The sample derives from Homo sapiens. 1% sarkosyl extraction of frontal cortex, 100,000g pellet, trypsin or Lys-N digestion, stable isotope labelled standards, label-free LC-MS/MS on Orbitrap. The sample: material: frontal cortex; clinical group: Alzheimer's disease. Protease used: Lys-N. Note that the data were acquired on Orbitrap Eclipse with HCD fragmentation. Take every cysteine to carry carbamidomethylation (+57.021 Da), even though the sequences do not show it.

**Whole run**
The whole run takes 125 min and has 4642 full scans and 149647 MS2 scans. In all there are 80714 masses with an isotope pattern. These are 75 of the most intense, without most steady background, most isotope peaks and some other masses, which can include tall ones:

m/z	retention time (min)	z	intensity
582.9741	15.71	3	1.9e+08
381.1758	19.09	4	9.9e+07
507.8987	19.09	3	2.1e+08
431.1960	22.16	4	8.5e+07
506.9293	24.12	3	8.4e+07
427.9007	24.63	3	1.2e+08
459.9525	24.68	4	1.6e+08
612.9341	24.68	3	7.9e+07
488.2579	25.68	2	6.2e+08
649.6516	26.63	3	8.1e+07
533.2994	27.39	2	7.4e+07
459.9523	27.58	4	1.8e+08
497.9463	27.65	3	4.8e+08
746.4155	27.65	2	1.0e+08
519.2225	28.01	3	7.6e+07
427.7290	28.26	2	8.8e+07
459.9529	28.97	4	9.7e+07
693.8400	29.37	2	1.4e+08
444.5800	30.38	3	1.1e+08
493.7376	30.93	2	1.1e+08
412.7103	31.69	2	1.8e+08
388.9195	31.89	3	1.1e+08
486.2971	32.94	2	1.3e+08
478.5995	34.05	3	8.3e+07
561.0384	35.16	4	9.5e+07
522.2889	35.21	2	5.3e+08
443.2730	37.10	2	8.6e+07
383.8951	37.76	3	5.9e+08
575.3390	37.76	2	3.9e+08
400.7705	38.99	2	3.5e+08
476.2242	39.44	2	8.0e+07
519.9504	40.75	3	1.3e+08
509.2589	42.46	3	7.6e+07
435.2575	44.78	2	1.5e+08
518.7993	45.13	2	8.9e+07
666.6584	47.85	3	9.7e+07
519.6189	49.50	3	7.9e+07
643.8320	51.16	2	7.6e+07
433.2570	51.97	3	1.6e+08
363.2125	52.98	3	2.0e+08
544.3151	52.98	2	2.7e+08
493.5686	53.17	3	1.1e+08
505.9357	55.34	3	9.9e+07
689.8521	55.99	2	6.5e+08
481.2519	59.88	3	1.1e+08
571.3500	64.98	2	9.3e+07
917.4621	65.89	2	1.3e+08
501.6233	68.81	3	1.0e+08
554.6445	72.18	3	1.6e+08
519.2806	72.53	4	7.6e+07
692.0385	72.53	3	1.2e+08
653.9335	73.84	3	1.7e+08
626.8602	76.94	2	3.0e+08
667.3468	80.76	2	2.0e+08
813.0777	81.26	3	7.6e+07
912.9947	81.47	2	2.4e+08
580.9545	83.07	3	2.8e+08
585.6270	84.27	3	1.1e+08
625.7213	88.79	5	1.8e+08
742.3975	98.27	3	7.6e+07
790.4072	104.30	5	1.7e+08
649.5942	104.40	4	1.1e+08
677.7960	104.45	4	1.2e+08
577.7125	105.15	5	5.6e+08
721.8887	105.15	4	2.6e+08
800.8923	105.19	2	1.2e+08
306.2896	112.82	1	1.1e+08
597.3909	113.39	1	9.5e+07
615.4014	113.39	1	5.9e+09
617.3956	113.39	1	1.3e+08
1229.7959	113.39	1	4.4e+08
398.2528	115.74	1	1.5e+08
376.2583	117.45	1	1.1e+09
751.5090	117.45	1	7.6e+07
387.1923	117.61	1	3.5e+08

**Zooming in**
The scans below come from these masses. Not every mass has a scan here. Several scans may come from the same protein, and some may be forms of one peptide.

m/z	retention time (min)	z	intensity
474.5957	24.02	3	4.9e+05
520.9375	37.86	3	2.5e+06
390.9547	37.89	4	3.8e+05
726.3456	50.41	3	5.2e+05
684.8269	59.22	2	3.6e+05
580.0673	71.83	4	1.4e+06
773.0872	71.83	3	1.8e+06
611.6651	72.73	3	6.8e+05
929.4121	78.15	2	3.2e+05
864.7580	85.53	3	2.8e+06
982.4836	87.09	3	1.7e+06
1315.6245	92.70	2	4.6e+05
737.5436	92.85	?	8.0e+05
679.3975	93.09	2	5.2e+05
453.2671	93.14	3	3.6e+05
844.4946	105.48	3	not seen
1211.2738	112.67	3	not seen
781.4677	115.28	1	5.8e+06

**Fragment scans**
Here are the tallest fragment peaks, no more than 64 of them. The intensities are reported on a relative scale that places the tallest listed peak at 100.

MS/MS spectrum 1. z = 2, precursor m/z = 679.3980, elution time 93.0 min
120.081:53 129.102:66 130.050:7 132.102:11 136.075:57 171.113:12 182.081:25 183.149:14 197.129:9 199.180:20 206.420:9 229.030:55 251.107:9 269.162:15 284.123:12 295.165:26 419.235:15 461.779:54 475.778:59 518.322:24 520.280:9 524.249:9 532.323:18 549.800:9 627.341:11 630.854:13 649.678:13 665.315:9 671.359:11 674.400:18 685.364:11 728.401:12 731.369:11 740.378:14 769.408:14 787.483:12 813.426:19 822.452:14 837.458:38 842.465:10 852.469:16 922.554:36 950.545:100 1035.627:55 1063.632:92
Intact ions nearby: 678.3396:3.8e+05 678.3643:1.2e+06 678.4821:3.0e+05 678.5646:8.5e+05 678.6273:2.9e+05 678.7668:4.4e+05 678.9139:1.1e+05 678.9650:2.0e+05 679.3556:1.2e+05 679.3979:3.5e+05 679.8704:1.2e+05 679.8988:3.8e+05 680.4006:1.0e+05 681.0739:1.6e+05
Call: KRLFEYILLY
Conf.: confident, 99%
Next best: none
Source protein: Mammalian ependymin-related protein 1 (EPDR1, Q9UM22)
Fragment annotation: y1 = 182.081, y2 = 295.165, y6 = 813.426, b5 = 674.400, b6 = 837.458, b6^2 = 419.235, b7 = 950.545, b7^2 = 475.778, b8 = 1063.632, b8^2 = 532.323, a7 = 922.554, Imm-F = 120.081, Imm-Y = 136.075

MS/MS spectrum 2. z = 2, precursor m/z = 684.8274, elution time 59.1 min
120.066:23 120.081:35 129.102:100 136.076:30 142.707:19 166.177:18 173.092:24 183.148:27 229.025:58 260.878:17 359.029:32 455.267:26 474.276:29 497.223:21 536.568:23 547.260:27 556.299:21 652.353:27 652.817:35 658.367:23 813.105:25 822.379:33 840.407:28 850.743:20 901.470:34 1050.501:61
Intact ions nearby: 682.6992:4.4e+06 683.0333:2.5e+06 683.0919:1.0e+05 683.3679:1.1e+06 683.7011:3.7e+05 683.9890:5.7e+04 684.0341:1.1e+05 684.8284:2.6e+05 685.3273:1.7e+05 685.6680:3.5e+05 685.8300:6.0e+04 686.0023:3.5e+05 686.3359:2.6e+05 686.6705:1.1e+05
Call: KDGVM[Oxidation]FQIDQAT
Conf.: probable, 90%
Next best: none
Source protein: Mammalian ependymin-related protein 1 (EPDR1, Q9UM22)
Fragment annotation: y1 = 120.066, b5 = 547.260, b7 = 822.379, b9 = 1050.501, y2-18 = 173.092, Imm-F = 120.081

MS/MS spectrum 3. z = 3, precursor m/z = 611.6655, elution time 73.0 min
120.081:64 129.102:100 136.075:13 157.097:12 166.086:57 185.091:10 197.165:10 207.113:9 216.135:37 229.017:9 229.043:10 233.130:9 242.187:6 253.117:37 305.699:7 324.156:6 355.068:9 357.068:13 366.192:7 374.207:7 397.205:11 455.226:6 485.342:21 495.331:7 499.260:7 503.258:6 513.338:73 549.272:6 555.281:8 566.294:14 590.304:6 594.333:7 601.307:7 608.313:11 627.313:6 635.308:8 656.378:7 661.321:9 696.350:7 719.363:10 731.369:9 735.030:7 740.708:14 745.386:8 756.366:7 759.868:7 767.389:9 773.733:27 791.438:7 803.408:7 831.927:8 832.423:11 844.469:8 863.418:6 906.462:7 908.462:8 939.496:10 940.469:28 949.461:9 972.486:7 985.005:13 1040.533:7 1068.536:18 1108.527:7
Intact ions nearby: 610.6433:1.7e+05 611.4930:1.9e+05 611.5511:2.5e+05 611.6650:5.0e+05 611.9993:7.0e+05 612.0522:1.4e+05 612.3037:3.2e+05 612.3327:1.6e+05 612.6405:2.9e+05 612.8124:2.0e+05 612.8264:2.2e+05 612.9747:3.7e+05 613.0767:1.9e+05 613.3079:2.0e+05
Call: KLSALPPEGGKPYLESF
Conf.: probable, 90%
Next best: none
Source protein: Reticulon-4 (RTN4, Q9NQC3)
Fragment annotation: y1 = 166.086, y2 = 253.117, y8 = 940.469, y9^2 = 499.260, b2 = 242.187, b5 = 513.338, b6^2 = 305.699, y10-18 = 1108.527, b5-18 = 495.331, a5 = 485.342, int PPE = 324.156, int PYL = 374.207, int PPEGGK = 566.294, Imm-F = 120.081, Imm-Y = 136.075

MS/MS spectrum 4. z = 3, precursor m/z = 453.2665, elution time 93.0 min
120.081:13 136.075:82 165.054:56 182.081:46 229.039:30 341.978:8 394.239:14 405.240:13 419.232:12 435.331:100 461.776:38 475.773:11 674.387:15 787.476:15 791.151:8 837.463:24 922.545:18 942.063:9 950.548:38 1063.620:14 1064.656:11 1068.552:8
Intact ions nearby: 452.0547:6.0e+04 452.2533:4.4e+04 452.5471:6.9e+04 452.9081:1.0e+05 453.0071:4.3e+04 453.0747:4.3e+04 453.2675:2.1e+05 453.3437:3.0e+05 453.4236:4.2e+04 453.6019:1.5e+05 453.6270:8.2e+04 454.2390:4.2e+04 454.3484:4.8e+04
The same neutral mass as scan 1, in a different charge state and at about the same time. The peaks in common include scan 1's b5, b6, b6^2, b7, b7^2, b8 and y1.
Call: KRLFEYILLY
Conf.: confident, 99%
Next best: none
Source protein: Mammalian ependymin-related protein 1 (EPDR1, Q9UM22)
Fragment annotation: y1 = 182.081, b5 = 674.387, b6 = 837.463, b6^2 = 419.232, b7 = 950.548, b7^2 = 475.773, b8 = 1063.620, a7 = 922.545, Imm-F = 120.081, Imm-Y = 136.075

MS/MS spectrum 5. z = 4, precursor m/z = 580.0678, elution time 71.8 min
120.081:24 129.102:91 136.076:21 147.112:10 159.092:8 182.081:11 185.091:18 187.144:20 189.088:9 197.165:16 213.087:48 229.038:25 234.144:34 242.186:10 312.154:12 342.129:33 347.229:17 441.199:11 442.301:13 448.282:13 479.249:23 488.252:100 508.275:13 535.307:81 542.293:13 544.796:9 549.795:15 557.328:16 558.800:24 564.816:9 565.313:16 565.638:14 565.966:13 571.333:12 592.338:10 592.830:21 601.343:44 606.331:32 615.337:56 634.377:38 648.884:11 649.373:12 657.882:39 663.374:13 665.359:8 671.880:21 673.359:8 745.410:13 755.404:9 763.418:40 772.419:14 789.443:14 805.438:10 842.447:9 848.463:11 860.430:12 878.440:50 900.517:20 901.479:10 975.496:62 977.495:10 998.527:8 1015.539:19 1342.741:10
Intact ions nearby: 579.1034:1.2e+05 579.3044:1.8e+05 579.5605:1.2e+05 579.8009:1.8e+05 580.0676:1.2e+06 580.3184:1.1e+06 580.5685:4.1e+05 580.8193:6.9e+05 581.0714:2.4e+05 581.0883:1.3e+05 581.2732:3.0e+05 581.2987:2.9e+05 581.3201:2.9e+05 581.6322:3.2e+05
Call: KLSLDNTKDTLLPDEVSTLSK
Conf.: confident, 99%
Next best: none
Source protein: Reticulon-4 (RTN4, Q9NQC3)
Fragment annotation: y1 = 147.112, y2 = 234.144, y3 = 347.229, y4 = 448.282, y5 = 535.307, y6 = 634.377, y7 = 763.418, y8 = 878.440, y9 = 975.496, y9^2 = 488.252, y10^2 = 544.796, y11^2 = 601.343, b2 = 242.186, b4 = 442.301, b5 = 557.328, b7 = 772.419, b8 = 900.517, b9 = 1015.539, b9^2 = 508.275, b10^2 = 558.800, b11^2 = 615.337, b12 = 1342.741, b12^2 = 671.880, b15^2 = 842.447, y1-18 = 129.102, y7-18 = 745.410, y8-18 = 860.430, y9-18^2 = 479.249, y11-18^2 = 592.338, y11-17^2 = 592.830, b10-18^2 = 549.795, b11-18^2 = 606.331, b12-17^2 = 663.374, b18-17^2 = 977.495, int PD-28 = 185.091, int ST = 189.088, int PD = 213.087, int PDE = 342.129, int PDEV = 441.199

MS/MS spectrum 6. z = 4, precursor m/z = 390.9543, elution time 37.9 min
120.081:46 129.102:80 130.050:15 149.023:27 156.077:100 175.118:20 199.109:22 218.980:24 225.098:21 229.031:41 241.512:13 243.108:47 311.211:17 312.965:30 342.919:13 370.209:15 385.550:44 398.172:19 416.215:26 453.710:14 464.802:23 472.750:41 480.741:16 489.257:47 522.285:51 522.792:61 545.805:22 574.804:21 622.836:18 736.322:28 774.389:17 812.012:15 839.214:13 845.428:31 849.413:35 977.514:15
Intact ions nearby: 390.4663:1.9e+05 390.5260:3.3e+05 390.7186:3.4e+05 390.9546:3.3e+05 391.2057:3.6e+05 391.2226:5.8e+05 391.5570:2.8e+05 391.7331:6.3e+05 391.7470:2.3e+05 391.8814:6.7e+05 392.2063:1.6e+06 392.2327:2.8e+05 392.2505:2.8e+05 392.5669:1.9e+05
Call: KLAREYTDLEVSH
Conf.: probable, 90%
Next best: none
Source protein: Reticulon-4 (RTN4, Q9NQC3)
Fragment annotation: y1 = 156.077, y2 = 243.108, b8 = 977.514, b8^2 = 489.257, b9^2 = 545.805, y2-18 = 225.098, b8-17^2 = 480.741

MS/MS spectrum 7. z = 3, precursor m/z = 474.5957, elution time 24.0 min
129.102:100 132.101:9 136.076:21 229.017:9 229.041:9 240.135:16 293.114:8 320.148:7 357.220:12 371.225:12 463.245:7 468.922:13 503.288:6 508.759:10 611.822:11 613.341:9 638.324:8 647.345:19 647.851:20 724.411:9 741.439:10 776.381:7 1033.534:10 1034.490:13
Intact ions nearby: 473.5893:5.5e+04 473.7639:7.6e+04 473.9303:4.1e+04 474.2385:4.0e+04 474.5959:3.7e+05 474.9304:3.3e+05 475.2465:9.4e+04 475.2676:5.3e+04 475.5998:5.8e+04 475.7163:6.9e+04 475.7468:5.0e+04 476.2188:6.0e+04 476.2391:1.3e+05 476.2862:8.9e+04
Call: KAARQSVYEEKL
Conf.: probable, 90%
Next best: none
Source protein: Eukaryotic translation initiation factor 3 subunit A (EIF3A, Q14152)
Fragment annotation: y1 = 132.101, y10^2 = 611.822, y11^2 = 647.345, b7 = 741.439, b7^2 = 371.225, b9 = 1033.534, b7-17 = 724.411, b9-17^2 = 508.759, precursor-17^3 = 468.922, Imm-Y = 136.076, y11^2 M+1 = 647.851

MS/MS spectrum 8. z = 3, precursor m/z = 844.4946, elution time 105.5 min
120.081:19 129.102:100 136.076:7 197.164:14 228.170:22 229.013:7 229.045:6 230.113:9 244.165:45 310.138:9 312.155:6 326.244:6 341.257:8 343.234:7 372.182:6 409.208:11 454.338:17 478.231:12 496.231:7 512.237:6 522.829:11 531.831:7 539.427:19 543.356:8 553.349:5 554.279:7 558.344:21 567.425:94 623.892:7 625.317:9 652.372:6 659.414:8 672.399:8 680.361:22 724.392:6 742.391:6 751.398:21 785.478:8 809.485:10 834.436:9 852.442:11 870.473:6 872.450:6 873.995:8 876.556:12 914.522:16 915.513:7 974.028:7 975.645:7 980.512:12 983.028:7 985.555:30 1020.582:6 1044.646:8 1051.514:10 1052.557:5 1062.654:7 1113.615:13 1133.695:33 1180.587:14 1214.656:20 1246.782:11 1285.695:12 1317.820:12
Call: KVLLLPPDVSALATQAEIESIVKP
Conf.: confident, 99%
Next best: none
Source protein: Reticulon-4 (RTN4, Q9NQC3)
Fragment annotation: y2 = 244.165, y3 = 343.234, y5 = 543.356, y6 = 672.399, y7 = 785.478, y8 = 914.522, y9 = 985.555, y10 = 1113.615, y11 = 1214.656, y12 = 1285.695, y19^2 = 983.028, b2 = 228.170, b3 = 341.257, b4 = 454.338, b5 = 567.425, b8 = 876.556, b10 = 1062.654, b10^2 = 531.831, b11 = 1133.695, b12 = 1246.782, b12^2 = 623.892, b13 = 1317.820, b13^2 = 659.414, b16^2 = 809.485, b17^2 = 873.995, y19-18^2 = 974.028, b10-18 = 1044.646, b10-18^2 = 522.829, b11-18^2 = 558.344, a5 = 539.427, int TQ = 230.113, int PPD = 310.138, int PDV = 312.155, int VLL = 326.244, int PPDV = 409.208

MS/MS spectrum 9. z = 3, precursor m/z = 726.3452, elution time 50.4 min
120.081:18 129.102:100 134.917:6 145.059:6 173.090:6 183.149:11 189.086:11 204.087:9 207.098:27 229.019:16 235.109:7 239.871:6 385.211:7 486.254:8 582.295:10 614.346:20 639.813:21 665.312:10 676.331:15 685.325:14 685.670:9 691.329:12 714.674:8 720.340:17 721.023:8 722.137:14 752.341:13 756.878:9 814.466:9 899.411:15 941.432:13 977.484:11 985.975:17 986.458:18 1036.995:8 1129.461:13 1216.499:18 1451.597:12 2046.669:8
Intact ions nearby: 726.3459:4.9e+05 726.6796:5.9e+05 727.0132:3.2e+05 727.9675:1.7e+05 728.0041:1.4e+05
Call: KVEEKISFSDDFSKN[Deamidated]GSATS
Conf.: probable, 90%
Next best: none
Source protein: Reticulon-4 (RTN4, Q9NQC3)
Fragment annotation: y2 = 207.098, y7 = 665.312, y8 = 752.341, y9 = 899.411, y11 = 1129.461, y12 = 1216.499, b4 = 486.254, b5 = 614.346, b7 = 814.466, b10^2 = 582.295, b11^2 = 639.813, b13^2 = 756.878, b18^2 = 985.975, y2-18 = 189.086, b17-18^2 = 941.432, precursor-18^3 = 720.340, int GS = 145.059, int SF = 235.109, Imm-F = 120.081

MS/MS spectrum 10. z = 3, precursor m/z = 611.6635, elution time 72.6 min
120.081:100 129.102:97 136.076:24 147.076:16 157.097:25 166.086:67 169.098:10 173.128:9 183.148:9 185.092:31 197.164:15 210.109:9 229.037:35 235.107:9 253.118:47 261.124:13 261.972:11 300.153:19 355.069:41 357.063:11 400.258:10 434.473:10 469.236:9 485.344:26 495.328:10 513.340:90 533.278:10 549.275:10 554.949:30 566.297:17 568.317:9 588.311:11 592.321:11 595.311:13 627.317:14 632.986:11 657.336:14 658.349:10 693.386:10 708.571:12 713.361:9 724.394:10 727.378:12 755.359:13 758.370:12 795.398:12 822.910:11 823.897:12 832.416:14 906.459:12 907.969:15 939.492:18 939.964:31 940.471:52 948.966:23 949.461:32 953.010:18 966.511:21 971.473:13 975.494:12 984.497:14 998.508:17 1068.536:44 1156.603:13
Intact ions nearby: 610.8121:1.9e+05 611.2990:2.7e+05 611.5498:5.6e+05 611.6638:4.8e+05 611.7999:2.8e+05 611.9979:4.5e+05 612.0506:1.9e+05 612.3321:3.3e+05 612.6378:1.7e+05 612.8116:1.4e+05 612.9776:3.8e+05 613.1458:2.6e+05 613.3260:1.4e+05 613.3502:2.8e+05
The same precursor as scan 3 and at about the same time. The peaks in common include that scan's b5, y1, y2 and y8.
Call: KLSALPPEGGKPYLESF
Conf.: probable, 90%
Next best: none
Source protein: Reticulon-4 (RTN4, Q9NQC3)
Fragment annotation: y1 = 166.086, y2 = 253.118, y6 = 755.359, y8 = 940.471, b4 = 400.258, b5 = 513.340, y2-18 = 235.107, b5-18 = 495.328, a5 = 485.344, int PPEGGK = 566.297, Imm-F = 120.081, Imm-Y = 136.076

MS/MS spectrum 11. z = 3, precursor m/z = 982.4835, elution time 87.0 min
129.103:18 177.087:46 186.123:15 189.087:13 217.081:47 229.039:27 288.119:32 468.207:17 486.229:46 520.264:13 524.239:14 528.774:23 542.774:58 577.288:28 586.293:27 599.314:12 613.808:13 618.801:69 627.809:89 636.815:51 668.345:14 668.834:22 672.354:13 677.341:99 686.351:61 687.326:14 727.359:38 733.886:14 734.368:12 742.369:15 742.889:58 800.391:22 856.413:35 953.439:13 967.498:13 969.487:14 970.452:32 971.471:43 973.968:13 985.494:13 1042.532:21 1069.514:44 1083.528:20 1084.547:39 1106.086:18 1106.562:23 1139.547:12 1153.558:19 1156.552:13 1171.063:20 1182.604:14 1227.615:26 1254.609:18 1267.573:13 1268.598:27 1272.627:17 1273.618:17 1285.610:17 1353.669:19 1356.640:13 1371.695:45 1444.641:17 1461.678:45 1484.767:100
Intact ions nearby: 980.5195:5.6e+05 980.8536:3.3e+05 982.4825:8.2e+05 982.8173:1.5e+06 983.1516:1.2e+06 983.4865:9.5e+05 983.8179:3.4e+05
Call: KEHEYLGNLSTVLPTEGTLQENVSEAS
Conf.: probable, 90%
Next best: none
Source protein: Reticulon-4 (RTN4, Q9NQC3)
Fragment annotation: y2 = 177.087, y14 = 1461.678, b4 = 524.239, b6 = 800.391, b8 = 971.471, b8^2 = 486.229, b9 = 1084.547, b9^2 = 542.774, b10^2 = 586.293, b11 = 1272.627, b11^2 = 636.815, b12 = 1371.695, b12^2 = 686.351, b13 = 1484.767, b13^2 = 742.889, b18^2 = 985.494, b20^2 = 1106.086, b22^2 = 1227.615, y3-18 = 288.119, y14-17 = 1444.641, b8-18 = 953.439, b10-18 = 1153.558, b10-18^2 = 577.288, b11-18 = 1254.609, b11-18^2 = 627.809, b12-18 = 1353.669, b12-18^2 = 677.341, b13-18^2 = 733.886, b13-17^2 = 734.368, int ST = 189.087, int SE = 217.081

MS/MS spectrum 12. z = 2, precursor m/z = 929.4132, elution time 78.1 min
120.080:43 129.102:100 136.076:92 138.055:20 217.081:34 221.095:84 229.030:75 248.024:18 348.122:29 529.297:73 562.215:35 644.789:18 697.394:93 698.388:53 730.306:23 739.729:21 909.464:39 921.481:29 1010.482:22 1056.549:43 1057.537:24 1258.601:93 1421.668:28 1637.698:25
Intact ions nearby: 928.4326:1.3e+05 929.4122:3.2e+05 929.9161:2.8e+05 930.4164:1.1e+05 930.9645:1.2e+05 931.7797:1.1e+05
Call: KLSAEPAPDFSDYSEMA
Conf.: probable, 90%
Next best: none
Source protein: Reticulon-4 (RTN4, Q9NQC3)
Fragment annotation: y2 = 221.095, b5 = 529.297, b7 = 697.394, b9 = 909.464, b10 = 1056.549, b12 = 1258.601, b13 = 1421.668, int SE = 217.081, int SEM = 348.122, int PDFSD = 562.215, Imm-F = 120.080, Imm-Y = 136.076

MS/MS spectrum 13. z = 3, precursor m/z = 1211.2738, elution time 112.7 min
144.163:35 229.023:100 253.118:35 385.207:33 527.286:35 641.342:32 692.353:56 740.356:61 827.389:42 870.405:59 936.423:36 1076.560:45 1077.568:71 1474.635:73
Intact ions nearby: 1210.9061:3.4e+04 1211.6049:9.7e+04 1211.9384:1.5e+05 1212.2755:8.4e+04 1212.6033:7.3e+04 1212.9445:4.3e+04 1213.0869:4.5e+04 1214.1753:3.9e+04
Call: EQPGNTISAGQEDFPSVLLETAASLPSLSPLSAASF
Conf.: possible, 60%
Next best: none
Source protein: Reticulon-4 (RTN4, Q9NQC3), if the peptide is right
Fragment annotation: y2 = 253.118, y7 = 692.353, y11 = 1076.560, b7 = 740.356, b8 = 827.389, b14 = 1474.635, int SLPS = 385.207

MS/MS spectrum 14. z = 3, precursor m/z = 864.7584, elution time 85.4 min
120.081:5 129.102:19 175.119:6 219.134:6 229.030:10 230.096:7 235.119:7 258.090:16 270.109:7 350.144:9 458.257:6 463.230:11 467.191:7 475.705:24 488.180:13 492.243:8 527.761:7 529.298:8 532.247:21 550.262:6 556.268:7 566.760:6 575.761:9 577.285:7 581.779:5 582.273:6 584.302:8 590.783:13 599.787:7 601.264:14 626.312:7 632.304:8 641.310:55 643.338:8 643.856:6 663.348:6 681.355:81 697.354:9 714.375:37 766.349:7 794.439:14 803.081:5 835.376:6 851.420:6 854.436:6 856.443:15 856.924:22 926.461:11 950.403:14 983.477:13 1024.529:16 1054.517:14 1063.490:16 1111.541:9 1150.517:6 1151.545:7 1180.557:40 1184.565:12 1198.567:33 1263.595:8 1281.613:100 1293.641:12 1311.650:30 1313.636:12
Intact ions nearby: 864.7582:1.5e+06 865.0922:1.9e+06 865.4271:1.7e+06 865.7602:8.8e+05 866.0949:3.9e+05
Call: KSEIANAPDGAGSLPCTELPHDLSL
Conf.: confident, 99%
Next best: none
Source protein: Reticulon-4 (RTN4, Q9NQC3)
Fragment annotation: y2 = 219.134, y5 = 584.302, y6 = 681.355, y7 = 794.439, y9 = 1024.529, y10 = 1184.565, y11 = 1281.613, y11^2 = 641.310, b4 = 458.257, b5 = 529.298, b6 = 643.338, b7 = 714.375, b9 = 926.461, b10 = 983.477, b10^2 = 492.243, b11 = 1054.517, b11^2 = 527.761, b12 = 1111.541, b12^2 = 556.268, b13 = 1198.567, b13^2 = 599.787, b14 = 1311.650, y6-18 = 663.348, y11-18 = 1263.595, y11-18^2 = 632.304, b6-17 = 626.312, b7-17 = 697.354, b13-18 = 1180.557, b13-18^2 = 590.783, b14-18 = 1293.641, int PC-28 = 230.096, int PH = 235.119, int PC = 258.090, int PDG = 270.109, int PHD = 350.144, int LPHD = 463.230, int PCTE = 488.180, int PHDLS = 550.262, int PCTEL = 601.264

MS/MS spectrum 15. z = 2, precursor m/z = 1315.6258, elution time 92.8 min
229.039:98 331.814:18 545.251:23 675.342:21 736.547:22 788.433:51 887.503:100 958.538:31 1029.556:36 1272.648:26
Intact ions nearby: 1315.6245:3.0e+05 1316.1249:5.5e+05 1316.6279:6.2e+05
Call: KTSNPFLVAAQDSETDYVTTDNLT
Conf.: probable, 90%
Next best: none
Source protein: Reticulon-4 (RTN4, Q9NQC3)
Fragment annotation: b6 = 675.342, b7 = 788.433, b8 = 887.503, b9 = 958.538, b10 = 1029.556, b12 = 1272.648, y5-18 = 545.251

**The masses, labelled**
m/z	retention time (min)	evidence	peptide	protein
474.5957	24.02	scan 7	KAARQSVYEEKL	EIF3A
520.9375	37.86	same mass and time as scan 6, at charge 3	KLAREYTDLEVSH	RTN4
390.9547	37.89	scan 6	KLAREYTDLEVSH	RTN4
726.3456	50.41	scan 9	KVEEKISFSDDFSKN[Deamidated]GSATS	RTN4
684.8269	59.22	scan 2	KDGVM[Oxidation]FQIDQAT	EPDR1
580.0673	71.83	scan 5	KLSLDNTKDTLLPDEVSTLSK	RTN4
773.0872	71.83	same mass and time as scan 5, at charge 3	KLSLDNTKDTLLPDEVSTLSK	RTN4
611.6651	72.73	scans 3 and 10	KLSALPPEGGKPYLESF	RTN4
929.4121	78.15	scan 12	KLSAEPAPDFSDYSEMA	RTN4
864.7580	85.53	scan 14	KSEIANAPDGAGSLPCTELPHDLSL	RTN4
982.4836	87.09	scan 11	KEHEYLGNLSTVLPTEGTLQENVSEAS	RTN4
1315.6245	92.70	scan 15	KTSNPFLVAAQDSETDYVTTDNLT	RTN4
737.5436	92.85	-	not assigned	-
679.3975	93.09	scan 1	KRLFEYILLY	EPDR1
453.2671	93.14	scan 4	KRLFEYILLY	EPDR1
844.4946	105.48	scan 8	KVLLLPPDVSALATQAEIESIVKP	RTN4
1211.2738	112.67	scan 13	EQPGNTISAGQEDFPSVLLETAASLPSLSPLSAASF (uncertain)	RTN4, if the peptide is right
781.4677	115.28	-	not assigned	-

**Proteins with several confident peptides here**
- Scans 1, 2 and 4: 2 peptides of Mammalian ependymin-related protein 1 (EPDR1, Q9UM22). These scans cover residues 89-110 of its 224 residues.
- Scans 3, 5, 6, 8, 9, 10, 11, 12, 14 and 15: 9 peptides of Reticulon-4 (RTN4, Q9NQC3). These scans cover residues 247-273, 513-536, 706-722, 787-824, 884-921 and 927-970 of its 1192 residues. Scan 13 may belong here too.